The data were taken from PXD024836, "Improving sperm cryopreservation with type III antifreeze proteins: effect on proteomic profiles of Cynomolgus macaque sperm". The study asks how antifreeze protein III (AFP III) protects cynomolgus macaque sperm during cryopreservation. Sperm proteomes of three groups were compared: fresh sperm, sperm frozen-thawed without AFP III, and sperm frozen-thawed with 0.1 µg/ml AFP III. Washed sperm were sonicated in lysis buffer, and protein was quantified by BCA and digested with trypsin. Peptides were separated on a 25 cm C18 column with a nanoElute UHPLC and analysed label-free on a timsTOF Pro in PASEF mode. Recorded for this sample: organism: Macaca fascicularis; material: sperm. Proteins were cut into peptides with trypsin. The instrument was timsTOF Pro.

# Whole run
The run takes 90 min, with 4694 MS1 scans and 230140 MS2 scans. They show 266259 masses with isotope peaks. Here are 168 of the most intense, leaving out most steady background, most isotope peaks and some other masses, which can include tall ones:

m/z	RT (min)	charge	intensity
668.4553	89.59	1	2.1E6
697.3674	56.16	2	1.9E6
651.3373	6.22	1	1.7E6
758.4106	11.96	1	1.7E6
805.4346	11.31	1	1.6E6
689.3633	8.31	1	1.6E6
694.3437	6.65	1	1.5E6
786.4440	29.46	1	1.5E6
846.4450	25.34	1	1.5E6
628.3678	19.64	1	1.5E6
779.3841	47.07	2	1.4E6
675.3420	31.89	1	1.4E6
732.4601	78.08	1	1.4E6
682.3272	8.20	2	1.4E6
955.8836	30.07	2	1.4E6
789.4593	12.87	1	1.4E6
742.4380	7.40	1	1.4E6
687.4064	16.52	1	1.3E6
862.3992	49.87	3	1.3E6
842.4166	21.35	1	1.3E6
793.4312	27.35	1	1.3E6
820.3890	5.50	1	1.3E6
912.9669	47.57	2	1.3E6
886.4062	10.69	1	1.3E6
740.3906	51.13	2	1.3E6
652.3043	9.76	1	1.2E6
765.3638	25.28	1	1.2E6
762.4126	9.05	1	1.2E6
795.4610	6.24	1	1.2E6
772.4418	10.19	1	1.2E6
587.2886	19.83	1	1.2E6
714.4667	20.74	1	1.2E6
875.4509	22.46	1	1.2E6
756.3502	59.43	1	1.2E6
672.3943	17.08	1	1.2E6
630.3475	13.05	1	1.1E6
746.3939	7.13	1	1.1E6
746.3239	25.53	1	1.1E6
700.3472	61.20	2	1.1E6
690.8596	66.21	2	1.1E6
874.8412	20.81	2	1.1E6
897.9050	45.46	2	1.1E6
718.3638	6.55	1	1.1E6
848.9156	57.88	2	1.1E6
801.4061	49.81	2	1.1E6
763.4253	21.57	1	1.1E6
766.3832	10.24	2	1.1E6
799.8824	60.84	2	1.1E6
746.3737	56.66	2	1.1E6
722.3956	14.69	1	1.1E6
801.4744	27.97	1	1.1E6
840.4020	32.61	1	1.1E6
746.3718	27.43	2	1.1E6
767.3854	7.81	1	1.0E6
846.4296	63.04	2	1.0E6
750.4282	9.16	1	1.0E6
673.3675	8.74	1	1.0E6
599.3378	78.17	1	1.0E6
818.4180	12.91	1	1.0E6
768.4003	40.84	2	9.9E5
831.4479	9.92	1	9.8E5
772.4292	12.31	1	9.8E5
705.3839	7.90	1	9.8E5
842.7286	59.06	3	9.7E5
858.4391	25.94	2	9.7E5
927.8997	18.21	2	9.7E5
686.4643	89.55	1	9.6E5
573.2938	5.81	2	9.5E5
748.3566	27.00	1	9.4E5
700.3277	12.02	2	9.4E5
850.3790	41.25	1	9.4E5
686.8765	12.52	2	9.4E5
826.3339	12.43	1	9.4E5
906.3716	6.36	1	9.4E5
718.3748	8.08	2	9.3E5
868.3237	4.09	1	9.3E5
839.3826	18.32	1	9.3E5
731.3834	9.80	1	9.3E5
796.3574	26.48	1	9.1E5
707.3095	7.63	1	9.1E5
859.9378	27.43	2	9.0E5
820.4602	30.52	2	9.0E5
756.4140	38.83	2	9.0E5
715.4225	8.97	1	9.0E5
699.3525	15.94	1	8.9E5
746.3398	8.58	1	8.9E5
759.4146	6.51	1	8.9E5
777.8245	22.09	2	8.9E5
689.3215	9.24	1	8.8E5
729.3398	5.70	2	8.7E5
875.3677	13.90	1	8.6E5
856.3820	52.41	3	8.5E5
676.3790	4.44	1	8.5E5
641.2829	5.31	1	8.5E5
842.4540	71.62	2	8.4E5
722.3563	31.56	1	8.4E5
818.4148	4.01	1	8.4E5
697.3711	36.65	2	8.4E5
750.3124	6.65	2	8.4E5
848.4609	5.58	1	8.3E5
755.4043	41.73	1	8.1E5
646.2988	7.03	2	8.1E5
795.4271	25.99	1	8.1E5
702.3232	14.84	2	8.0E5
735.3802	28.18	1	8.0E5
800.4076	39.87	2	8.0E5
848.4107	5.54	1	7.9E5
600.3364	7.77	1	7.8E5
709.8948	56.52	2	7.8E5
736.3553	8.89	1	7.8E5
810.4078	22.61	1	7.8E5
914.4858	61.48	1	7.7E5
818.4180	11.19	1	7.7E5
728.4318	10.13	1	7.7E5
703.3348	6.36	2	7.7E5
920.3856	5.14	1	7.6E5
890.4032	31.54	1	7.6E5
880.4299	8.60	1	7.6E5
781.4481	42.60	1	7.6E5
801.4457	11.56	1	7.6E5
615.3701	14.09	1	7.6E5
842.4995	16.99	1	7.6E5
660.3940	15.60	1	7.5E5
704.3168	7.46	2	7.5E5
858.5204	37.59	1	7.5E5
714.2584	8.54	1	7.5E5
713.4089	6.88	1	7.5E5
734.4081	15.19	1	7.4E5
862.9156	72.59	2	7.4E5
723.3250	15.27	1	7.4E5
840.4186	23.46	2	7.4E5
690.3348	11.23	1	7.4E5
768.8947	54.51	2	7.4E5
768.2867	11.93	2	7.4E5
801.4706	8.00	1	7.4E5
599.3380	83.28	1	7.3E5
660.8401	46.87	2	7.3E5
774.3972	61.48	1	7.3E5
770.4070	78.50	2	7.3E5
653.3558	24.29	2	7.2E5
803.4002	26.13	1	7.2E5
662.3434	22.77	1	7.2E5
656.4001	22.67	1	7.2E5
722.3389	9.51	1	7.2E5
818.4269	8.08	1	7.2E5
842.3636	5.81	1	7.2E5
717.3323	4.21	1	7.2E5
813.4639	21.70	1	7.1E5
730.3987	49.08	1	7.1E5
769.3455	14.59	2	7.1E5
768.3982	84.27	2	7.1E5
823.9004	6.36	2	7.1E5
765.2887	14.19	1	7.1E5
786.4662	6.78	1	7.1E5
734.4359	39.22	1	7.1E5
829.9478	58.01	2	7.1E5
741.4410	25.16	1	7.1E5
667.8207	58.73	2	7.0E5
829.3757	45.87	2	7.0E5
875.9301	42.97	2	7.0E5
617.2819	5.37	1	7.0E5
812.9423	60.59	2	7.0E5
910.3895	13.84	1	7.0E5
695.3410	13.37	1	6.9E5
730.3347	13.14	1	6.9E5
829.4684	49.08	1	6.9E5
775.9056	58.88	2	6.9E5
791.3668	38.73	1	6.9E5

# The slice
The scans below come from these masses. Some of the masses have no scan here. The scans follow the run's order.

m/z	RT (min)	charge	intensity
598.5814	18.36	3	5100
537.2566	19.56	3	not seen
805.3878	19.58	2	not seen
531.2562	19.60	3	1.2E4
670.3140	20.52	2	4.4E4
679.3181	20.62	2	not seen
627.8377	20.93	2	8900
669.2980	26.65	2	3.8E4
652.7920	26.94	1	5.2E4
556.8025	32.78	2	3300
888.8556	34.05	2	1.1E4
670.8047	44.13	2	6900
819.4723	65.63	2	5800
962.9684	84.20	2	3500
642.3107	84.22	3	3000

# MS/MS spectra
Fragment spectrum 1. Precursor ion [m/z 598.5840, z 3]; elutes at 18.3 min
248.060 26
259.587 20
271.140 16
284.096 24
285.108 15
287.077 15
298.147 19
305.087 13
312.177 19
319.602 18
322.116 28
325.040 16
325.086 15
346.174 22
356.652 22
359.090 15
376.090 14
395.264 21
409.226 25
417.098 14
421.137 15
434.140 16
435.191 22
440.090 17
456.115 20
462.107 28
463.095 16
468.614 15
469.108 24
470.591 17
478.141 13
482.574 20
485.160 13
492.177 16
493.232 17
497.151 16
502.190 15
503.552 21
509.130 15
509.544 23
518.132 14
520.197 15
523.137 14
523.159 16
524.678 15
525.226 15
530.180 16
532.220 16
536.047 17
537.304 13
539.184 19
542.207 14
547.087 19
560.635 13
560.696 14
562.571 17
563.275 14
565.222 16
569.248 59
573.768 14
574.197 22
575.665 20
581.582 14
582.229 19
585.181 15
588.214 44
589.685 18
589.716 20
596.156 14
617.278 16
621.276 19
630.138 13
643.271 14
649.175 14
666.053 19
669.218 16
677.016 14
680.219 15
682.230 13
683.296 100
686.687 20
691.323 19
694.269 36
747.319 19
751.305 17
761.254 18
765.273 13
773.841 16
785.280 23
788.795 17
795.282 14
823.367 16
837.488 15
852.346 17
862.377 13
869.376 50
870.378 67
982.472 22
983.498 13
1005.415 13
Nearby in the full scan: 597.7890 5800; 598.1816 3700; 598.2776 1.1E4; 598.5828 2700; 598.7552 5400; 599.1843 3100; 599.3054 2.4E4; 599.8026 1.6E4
Suggested sequence: C(cam)SGQESYLWNC(cam)PHR (99%)
Ions assigned:
- b3-H2O+, 287.077
- b3+, 305.087
- y2+, 312.177
- y3+, 409.226
- y6++, 435.191
- y4+, 569.248
- y5+, 683.296
- y12++, 773.841
- y6-NH3+, 852.346
- y6+, 869.376
- y7+, 982.472

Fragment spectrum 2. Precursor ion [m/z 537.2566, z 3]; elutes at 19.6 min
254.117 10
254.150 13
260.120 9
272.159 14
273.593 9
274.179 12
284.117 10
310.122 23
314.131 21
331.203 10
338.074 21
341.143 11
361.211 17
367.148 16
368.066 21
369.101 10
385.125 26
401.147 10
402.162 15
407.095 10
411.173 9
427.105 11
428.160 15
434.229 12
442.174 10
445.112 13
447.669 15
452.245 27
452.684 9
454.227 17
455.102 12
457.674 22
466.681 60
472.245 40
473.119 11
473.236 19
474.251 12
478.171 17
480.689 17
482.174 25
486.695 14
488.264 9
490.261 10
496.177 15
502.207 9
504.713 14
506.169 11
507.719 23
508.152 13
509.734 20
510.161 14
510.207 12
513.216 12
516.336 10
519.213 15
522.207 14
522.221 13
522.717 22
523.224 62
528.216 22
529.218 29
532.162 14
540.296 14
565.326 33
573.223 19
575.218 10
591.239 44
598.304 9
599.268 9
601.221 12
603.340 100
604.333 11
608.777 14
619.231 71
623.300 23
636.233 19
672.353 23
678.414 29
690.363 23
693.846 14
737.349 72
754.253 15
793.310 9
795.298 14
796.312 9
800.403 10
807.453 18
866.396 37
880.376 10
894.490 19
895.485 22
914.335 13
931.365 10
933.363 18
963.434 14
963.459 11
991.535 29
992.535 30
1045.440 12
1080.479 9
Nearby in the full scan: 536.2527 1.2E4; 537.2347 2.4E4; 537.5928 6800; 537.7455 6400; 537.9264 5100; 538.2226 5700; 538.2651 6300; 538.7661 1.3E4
Suggested sequence: HSC(cam)PHPSEILGTFK (99%)
Ions assigned:
- internal LGT, 272.159
- b5++, 310.122
- internal PSE, 314.131
- b3+, 385.125
- b7++, 402.162
- y4-H2O+, 434.229
- y4+, 452.245
- b8-H2O++, 457.674
- b8++, 466.681
- b4+, 482.174
- b9++, 523.224
- internal PSEIL, 540.296
- y5+, 565.326
- a5+, 591.239
- b11-H2O++, 599.268
- b5-H2O+, 601.221
- b5+, 619.231
- y6+, 678.414
- y7+, 807.453
- y8+, 894.490
- y9+, 991.535
- y9+ isotope, 992.535
- b9+, 1045.440

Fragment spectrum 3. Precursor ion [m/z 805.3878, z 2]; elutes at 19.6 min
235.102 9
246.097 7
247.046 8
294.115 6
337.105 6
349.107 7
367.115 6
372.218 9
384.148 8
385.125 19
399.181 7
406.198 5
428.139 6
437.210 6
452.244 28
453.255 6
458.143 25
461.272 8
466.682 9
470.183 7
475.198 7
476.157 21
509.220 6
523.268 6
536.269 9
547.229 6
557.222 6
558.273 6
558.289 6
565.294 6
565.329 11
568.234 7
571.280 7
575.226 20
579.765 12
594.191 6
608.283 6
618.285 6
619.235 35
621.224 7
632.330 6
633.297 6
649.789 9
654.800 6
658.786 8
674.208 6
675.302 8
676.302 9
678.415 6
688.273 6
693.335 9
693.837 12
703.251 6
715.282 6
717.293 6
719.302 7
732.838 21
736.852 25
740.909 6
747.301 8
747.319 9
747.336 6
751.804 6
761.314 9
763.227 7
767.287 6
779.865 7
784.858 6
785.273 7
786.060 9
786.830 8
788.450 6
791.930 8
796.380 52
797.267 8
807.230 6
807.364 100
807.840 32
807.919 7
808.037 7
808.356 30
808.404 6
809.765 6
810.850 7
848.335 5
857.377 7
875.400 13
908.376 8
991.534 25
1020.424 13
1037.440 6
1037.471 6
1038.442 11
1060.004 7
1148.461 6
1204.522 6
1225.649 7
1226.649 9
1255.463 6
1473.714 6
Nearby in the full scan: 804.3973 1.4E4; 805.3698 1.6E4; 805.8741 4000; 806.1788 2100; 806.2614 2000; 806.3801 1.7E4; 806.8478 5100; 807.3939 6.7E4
The same neutral mass as scan 2, in a different charge state and at about the same time. Shared peaks include that scan's b3+, b5+, b8++, y4+, y5+, y6+ and y9+.
Suggested sequence: HSC(cam)PHPSEILGTFK (99%)
Ions assigned:
- b3-H2O+, 367.115
- b3+, 385.125
- y4+, 452.244
- b8++, 466.682
- y5+, 565.329
- b10++, 579.765
- b11++, 608.283
- b5+, 619.235
- b12-H2O++, 649.789
- y6+, 678.415
- y12++, 693.335
- y12++ isotope, 693.837
- y13++, 736.852
- p-H2O++, 796.380
- y9+, 991.534
- y11+, 1225.649
- y11+ isotope, 1226.649

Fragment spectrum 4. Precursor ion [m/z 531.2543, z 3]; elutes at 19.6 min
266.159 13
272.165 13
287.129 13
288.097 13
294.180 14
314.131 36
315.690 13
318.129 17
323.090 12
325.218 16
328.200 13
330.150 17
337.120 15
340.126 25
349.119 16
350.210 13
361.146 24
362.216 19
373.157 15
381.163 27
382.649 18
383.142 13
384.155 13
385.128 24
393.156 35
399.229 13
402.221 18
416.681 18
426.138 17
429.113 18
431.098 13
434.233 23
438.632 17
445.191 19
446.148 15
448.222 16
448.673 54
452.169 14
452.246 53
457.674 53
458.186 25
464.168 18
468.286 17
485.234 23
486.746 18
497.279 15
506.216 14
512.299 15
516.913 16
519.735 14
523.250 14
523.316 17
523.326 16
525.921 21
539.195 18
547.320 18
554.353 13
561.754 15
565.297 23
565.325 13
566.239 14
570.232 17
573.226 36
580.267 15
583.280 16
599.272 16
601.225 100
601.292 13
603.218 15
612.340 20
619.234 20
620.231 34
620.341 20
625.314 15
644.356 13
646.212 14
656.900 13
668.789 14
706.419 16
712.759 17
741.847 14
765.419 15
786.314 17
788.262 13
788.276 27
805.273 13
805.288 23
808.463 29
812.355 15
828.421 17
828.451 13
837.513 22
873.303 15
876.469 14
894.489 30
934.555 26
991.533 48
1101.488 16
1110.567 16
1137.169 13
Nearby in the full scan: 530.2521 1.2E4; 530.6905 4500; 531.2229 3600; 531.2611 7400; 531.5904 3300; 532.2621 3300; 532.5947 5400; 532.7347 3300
Relative to scan 2, this peptide measures about 18.01 Da lighter. The peaks in common include scan 2's y4+, y5+, y8+ and y9+. Moved by the same mass, divided by the ion's charge: scan 2's b4+ to 464.168, b5+ to 601.225, b7++ to 393.156, b8++ to 457.674.
Suggested sequence: HS(-h2o)C(cam)PHPSEILGTFK (75%)
Ions assigned:
- y2+, 294.180
- internal PSE, 314.131
- b7-H2O++, 384.155
- b7++, 393.156
- y4-H2O+, 434.233
- b4-H2O+, 446.148
- b8-H2O++, 448.673
- y4+, 452.246
- b8++, 457.674
- b4+, 464.168
- y5-H2O+, 547.320
- b10-H2O++, 561.754
- y5+, 565.325
- a5+, 573.226
- b11++, 599.272
- b5+, 601.225
- y8-H2O+, 876.469
- y8+, 894.489
- y9+, 991.533
- y10-H2O+, 1110.567

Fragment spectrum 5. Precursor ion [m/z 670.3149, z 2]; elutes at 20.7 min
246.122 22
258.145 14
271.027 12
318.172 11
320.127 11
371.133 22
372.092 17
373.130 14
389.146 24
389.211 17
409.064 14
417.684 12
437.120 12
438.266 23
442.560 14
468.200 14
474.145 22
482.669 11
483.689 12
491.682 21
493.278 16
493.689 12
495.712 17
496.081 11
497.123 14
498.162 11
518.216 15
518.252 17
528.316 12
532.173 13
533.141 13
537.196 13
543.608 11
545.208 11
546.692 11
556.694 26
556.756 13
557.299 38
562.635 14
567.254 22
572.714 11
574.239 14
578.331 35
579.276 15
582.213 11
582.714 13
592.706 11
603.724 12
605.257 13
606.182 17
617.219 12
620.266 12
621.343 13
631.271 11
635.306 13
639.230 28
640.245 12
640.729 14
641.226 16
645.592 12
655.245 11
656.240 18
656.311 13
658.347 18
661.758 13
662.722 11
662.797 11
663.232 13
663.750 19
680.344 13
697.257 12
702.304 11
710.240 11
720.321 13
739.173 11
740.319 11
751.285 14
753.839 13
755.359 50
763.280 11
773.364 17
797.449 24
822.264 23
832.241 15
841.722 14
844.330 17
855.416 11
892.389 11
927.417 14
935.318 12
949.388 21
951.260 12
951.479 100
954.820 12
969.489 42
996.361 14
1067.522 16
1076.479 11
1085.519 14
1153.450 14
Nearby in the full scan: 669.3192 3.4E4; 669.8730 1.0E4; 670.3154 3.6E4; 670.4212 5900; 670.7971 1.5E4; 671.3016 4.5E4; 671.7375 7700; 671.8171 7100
Suggested sequence: C(cam)LDPVD(-h2o)TPSPTR (30%); C(cam)LD(-h2o)PVDTPSPTR (10%)
Ions assigned, taking the likeliest candidate:
- a2+, 246.122
- b3-H2O+, 371.133
- b3+, 389.146
- y5+, 557.299
- b5-H2O+, 567.254
- y6+, 658.347
- y7+, 755.359
- y9+, 951.479

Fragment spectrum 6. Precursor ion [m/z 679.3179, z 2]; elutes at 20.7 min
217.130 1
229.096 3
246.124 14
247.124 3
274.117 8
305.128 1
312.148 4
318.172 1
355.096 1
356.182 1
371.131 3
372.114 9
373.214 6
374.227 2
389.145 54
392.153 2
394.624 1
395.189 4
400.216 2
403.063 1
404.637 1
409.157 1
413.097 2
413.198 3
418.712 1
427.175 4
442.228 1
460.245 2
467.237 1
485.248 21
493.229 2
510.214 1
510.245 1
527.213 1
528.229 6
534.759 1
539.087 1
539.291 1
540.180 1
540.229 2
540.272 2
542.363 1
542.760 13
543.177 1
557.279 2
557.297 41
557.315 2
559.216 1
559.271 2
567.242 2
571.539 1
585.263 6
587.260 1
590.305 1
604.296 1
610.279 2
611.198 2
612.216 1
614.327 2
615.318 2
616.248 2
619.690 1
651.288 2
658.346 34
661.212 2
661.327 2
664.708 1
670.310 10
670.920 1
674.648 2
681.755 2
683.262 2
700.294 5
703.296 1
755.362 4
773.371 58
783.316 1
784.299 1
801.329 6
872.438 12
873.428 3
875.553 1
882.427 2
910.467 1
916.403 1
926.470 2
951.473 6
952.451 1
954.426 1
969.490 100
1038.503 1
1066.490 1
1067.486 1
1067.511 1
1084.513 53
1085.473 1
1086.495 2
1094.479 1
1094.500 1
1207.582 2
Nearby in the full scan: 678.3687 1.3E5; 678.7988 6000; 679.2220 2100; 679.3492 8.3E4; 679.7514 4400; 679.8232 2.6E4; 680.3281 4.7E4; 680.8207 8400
Suggested sequence: C(cam)LDPVDTPSPTR (99%)
Ions assigned:
- a2+, 246.124
- b2+, 274.117
- b3-H2O+, 371.131
- y3+, 373.214
- b3+, 389.145
- internal PVDT, 413.198
- internal DPVD, 427.175
- y4+, 460.245
- y9++, 485.248
- y5-H2O+, 539.291
- y5-NH3+, 540.272
- y10++, 542.760
- y5+, 557.297
- b5+, 585.263
- y6+, 658.346
- p-H2O++, 670.310
- b6+, 700.294
- y7-H2O+, 755.362
- y7+, 773.371
- b7-H2O+, 783.316
- b7+, 801.329
- y8+, 872.438
- y9-H2O+, 951.473
- y9+, 969.490
- y10-NH3+, 1067.486
- y10+, 1084.513

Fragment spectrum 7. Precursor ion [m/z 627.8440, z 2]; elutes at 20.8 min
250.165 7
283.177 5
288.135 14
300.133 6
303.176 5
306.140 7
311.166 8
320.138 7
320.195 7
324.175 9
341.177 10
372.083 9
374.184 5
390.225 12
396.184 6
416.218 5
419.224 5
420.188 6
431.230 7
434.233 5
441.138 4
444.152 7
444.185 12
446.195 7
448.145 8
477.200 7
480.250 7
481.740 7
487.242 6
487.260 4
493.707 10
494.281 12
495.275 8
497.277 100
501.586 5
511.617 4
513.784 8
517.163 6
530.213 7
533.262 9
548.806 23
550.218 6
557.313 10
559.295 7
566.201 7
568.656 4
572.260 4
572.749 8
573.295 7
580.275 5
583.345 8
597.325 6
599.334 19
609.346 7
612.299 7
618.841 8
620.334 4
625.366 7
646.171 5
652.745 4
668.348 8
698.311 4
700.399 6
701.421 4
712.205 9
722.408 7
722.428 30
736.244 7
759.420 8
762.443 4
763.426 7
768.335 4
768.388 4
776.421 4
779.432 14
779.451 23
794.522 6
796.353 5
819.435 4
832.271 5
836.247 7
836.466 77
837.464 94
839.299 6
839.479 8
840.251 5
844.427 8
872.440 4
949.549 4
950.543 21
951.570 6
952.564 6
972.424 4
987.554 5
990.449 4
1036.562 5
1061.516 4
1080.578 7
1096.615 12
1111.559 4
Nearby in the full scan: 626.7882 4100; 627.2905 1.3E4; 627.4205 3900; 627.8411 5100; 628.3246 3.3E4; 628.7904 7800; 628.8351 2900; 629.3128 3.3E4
Suggested sequence: GTFLGGPKPPQR (99%)
Ions assigned:
- b3-H2O+, 288.135
- y2+, 303.176
- b3+, 306.140
- y7++, 390.225
- b4+, 419.224
- y4-NH3+, 480.250
- y4+, 497.277
- b6+, 533.262
- y10++, 548.806
- y11++, 599.334
- b7-H2O+, 612.299
- p-H2O++, 618.841
- y5+, 625.366
- y6+, 722.428
- y7+, 779.451
- y8-NH3+, 819.435
- y8+, 836.466
- b9-H2O+, 837.464
- y9+, 949.549
- b11+, 1080.578
- y10+, 1096.615

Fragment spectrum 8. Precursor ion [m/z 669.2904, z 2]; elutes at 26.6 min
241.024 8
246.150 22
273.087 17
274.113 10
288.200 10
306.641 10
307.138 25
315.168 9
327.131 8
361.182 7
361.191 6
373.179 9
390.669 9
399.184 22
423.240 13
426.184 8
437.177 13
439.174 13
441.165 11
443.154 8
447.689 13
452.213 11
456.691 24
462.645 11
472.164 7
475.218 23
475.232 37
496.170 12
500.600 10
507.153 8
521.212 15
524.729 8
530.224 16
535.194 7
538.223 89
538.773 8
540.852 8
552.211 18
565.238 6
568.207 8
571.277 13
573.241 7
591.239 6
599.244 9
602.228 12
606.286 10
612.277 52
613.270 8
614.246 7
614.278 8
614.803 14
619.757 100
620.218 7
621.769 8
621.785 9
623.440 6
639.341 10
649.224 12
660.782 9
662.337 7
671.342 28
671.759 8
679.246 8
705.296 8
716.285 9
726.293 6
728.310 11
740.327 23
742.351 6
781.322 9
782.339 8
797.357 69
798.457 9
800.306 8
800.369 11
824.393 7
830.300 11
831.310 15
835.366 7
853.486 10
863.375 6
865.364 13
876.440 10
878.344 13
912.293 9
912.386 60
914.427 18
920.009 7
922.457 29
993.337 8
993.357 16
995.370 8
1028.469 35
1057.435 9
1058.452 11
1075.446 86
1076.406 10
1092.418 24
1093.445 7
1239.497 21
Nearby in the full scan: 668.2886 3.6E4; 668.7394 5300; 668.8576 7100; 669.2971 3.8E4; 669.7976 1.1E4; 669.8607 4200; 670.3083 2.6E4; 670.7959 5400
Suggested sequence: VYYDGQHNDAR (99%)
Ions assigned:
- y2+, 246.150
- y5++, 306.641
- internal YY, 327.131
- y3+, 361.182
- y7-NH3++, 390.669
- y7++, 399.184
- y8-H2O++, 447.689
- y8++, 456.691
- y4+, 475.232
- y9++, 538.223
- b10-H2O++, 573.241
- y5+, 612.277
- y10++, 619.757
- p-NH3++, 660.782
- b6+, 726.293
- y6+, 740.327
- y7+, 797.357
- a7+, 835.366
- b7+, 863.375
- y8+, 912.386
- y9-H2O+, 1057.435
- y9+, 1075.446
- b9+, 1092.418

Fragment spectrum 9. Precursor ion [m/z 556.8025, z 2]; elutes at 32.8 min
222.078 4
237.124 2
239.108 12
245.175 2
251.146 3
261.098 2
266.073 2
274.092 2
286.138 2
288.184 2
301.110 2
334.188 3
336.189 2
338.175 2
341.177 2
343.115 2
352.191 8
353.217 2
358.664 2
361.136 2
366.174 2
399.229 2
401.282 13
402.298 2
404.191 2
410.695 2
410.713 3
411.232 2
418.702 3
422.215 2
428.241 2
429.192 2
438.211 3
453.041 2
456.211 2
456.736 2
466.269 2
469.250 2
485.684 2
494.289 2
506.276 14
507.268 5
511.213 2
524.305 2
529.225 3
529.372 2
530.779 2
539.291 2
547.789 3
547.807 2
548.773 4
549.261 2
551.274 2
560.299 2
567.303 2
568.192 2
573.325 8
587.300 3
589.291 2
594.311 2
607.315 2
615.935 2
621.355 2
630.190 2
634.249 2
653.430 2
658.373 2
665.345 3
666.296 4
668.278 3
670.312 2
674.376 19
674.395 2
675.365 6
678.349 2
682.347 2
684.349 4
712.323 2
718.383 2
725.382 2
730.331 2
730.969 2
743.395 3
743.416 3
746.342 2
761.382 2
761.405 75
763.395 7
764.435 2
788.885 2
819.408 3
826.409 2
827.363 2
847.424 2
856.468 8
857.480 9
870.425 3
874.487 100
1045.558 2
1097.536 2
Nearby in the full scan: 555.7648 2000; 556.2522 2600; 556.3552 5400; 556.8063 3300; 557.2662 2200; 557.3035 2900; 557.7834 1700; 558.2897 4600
Suggested sequence: THLSTGDLLR (99%)
Ions assigned:
- b2+, 239.108
- internal HL, 251.146
- internal GDL, 286.138
- b3-H2O+, 334.188
- internal HLS, 338.175
- b3+, 352.191
- y3+, 401.282
- b8-H2O++, 404.191
- y9++, 506.276
- p-H2O++, 547.789
- y5+, 573.325
- y6+, 674.376
- b7+, 712.323
- y7-H2O+, 743.395
- y7+, 761.405
- y8-H2O+, 856.468
- y8+, 874.487

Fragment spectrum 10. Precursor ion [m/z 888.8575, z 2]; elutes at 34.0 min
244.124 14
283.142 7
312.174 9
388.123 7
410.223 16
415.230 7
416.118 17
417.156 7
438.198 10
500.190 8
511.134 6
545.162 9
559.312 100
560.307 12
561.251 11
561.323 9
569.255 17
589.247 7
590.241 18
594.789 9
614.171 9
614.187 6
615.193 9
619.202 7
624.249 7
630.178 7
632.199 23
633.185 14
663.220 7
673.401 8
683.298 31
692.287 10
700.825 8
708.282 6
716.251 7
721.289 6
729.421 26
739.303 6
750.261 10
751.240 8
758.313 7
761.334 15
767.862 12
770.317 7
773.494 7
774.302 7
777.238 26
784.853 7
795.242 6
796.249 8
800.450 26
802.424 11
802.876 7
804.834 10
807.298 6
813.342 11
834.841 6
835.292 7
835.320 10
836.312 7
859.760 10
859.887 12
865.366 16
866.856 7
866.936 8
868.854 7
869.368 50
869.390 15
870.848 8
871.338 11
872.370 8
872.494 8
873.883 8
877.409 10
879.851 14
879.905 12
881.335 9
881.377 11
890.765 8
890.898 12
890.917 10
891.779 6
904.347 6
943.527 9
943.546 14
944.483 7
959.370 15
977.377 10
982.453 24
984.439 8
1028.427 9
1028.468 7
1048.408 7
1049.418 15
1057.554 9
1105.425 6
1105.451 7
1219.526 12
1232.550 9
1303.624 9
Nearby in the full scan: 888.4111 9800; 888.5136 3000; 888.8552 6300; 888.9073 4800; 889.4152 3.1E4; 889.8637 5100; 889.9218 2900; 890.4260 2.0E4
Compared with scan 1, the neutral mass is about 17.03 Da lighter. Shared peaks include that scan's y2+, y4+, y5+, y6+ and y7+.
Suggested sequence: C(cam)SGQ(-nh3)ESYLWNC(cam)PHR (70%)
Ions assigned:
- y2+, 312.174
- a4+, 388.123
- b4+, 416.118
- b5+, 545.162
- y4+, 569.255
- b6-H2O+, 614.187
- b6+, 632.199
- y5+, 683.298
- b7-H2O+, 777.238
- b7+, 795.242
- y6+, 869.368
- p-H2O++, 879.851
- y7+, 982.453
- y9+, 1232.550

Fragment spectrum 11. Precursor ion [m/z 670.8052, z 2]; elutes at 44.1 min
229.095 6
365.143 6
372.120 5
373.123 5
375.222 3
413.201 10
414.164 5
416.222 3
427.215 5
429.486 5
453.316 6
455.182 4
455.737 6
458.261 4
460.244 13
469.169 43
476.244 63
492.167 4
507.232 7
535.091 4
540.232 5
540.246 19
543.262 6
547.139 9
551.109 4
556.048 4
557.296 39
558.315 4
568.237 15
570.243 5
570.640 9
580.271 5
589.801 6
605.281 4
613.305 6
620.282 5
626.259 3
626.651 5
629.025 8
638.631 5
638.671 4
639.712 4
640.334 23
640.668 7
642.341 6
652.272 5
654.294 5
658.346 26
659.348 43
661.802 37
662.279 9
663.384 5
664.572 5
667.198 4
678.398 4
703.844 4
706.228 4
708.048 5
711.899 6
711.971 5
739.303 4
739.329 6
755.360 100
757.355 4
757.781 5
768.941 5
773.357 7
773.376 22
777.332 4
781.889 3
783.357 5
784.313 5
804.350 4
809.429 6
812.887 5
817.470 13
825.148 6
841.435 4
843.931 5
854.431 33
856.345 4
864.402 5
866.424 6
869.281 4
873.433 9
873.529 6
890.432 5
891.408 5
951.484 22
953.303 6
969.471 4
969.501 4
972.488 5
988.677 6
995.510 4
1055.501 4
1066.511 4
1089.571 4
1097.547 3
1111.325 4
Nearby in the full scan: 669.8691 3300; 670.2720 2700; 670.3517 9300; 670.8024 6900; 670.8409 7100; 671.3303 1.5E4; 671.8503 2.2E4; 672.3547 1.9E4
Compared with scan 6, the neutral mass is about 17.03 Da lighter. Shared peaks include that scan's y4+, y5+, y6+, y7+ and y9+. Moved by the same mass: that scan's b3+ to 372.120, b5+ to 568.237, b7+ to 784.313.
Suggested sequence: C(pyrocam)LDPVDTPSPTR (65%)
Ions assigned:
- a2+, 229.095
- b3+, 372.120
- internal PVDT, 413.201
- y4+, 460.244
- b4+, 469.169
- y9-H2O++, 476.244
- a5+, 540.246
- y5+, 557.296
- b5+, 568.237
- y6-H2O+, 640.334
- y6+, 658.346
- p-H2O++, 661.802
- p-NH3++, 662.279
- y7-H2O+, 755.360
- y7+, 773.376
- b7+, 784.313
- y8-H2O+, 854.431
- y9-H2O+, 951.484
- y9+, 969.501
- y10-H2O+, 1066.511

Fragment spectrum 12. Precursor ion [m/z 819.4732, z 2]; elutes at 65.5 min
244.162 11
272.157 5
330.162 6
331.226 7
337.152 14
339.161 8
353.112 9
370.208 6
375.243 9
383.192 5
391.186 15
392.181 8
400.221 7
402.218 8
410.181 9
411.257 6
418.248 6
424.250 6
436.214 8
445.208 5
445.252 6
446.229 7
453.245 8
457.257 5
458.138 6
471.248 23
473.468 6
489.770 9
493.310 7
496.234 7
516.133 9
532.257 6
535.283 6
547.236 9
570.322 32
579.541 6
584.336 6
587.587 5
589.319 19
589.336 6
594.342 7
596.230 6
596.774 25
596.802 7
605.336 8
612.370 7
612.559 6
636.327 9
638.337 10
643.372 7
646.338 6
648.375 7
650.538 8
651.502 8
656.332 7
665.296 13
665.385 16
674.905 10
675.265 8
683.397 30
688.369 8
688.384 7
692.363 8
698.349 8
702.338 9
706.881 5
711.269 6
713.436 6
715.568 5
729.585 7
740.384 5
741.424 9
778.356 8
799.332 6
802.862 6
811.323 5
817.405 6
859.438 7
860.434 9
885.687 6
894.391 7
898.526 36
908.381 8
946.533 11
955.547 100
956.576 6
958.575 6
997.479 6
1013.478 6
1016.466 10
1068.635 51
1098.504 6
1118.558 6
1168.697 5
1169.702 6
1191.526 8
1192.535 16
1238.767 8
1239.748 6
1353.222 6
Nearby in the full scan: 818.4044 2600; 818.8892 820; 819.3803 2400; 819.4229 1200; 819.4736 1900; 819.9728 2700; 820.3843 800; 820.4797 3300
Suggested sequence: ATVQAVLGPLVLETAR (90%)
Ions assigned:
- a3+, 244.162
- b3+, 272.157
- b4-NH3+, 383.192
- b4+, 400.221
- b5-H2O+, 453.245
- b5+, 471.248
- b6+, 570.322
- y5+, 589.336
- b7-H2O+, 665.385
- y13-H2O++, 674.905
- b7+, 683.397
- y6+, 688.384
- y8+, 898.526
- y9+, 955.547
- y10+, 1068.635
- y12+, 1238.767

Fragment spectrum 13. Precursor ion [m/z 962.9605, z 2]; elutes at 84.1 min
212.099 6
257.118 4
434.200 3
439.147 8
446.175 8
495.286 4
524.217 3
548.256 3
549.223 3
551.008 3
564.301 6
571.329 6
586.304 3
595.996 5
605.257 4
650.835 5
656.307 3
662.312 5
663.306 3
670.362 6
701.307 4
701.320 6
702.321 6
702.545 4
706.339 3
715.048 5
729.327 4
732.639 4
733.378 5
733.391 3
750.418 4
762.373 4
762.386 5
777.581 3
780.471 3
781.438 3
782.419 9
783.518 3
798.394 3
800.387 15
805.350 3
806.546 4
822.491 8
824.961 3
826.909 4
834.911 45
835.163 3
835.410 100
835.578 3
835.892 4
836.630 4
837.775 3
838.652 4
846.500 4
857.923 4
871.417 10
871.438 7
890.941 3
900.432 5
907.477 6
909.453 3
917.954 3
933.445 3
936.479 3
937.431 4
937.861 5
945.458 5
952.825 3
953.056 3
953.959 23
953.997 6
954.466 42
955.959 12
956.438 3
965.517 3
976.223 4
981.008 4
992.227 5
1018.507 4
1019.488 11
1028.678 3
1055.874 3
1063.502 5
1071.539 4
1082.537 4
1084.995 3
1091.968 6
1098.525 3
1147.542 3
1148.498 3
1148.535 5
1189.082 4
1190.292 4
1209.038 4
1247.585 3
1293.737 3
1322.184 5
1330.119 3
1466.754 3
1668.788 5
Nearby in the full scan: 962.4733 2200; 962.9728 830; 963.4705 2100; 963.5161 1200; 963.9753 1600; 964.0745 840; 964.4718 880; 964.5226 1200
Suggested sequence: QQPPDLVEFAVDYFTR (90%)
Ions assigned:
- b4-NH3+, 434.200
- b5-H2O+, 548.256
- b5-NH3+, 549.223
- y4+, 586.304
- b6-NH3+, 662.312
- y5+, 701.320
- y6+, 800.387
- y14++, 834.911
- y7+, 871.438
- p-H2O++, 953.959
- p-NH3++, 954.466
- y8+, 1018.507
- y9+, 1147.542

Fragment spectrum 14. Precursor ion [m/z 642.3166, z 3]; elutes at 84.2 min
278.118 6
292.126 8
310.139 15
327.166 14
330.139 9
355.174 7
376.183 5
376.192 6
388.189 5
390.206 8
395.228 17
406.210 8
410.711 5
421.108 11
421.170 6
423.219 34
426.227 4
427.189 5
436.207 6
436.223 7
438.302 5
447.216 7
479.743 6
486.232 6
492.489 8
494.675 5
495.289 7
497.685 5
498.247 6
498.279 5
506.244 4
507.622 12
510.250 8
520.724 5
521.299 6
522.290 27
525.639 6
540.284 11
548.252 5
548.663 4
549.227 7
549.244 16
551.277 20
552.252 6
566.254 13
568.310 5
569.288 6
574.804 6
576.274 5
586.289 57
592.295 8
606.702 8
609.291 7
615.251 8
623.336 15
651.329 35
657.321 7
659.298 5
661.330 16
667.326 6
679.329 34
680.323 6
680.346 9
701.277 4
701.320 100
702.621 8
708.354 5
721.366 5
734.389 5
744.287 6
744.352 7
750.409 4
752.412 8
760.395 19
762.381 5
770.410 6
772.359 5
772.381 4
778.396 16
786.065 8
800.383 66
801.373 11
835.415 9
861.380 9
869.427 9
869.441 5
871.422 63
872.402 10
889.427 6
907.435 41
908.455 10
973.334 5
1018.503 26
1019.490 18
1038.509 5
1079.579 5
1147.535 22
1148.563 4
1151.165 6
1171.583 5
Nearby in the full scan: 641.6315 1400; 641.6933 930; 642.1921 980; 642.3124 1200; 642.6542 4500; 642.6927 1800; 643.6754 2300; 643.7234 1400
Same neutral mass as scan 13, at another charge and at about the same time. Shared peaks include scan 13's y5+, y6+, y7+, y8+ and y9+.
Suggested sequence: QQPPDLVEFAVDYFTR (99%)
Ions assigned:
- internal PPD, 310.139
- internal VEF, 376.183
- y3-NH3+, 406.210
- internal PPDL, 423.219
- y7++, 436.223
- internal VEFA, 447.216
- internal PPDLV, 522.290
- b5-H2O+, 548.252
- b5-NH3+, 549.227
- b5+, 566.254
- y4+, 586.289
- internal PPDLVE, 651.329
- b6-H2O+, 661.330
- b6+, 679.329
- y11++, 680.346
- y5+, 701.320
- a7+, 750.409
- b7-H2O+, 760.395
- b7+, 778.396
- y6+, 800.383
- y7+, 871.422
- b8-H2O+, 889.427
- b8+, 907.435
- y8+, 1018.503
- y9+, 1147.535

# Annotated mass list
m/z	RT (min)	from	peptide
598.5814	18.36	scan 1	C(cam)SGQESYLWNC(cam)PHR
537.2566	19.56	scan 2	HSC(cam)PHPSEILGTFK
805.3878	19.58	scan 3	HSC(cam)PHPSEILGTFK
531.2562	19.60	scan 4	HS(-h2o)C(cam)PHPSEILGTFK (uncertain)
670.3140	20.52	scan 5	C(cam)LDPVD(-h2o)TPSPTR (only a guess)
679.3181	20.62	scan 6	C(cam)LDPVDTPSPTR
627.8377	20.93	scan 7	GTFLGGPKPPQR
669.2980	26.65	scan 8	VYYDGQHNDAR
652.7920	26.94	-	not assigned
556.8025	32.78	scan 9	THLSTGDLLR
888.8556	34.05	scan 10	C(cam)SGQ(-nh3)ESYLWNC(cam)PHR (uncertain)
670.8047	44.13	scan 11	C(pyrocam)LDPVDTPSPTR (uncertain)
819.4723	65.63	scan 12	ATVQAVLGPLVLETAR
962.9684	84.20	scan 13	QQPPDLVEFAVDYFTR
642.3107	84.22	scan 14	QQPPDLVEFAVDYFTR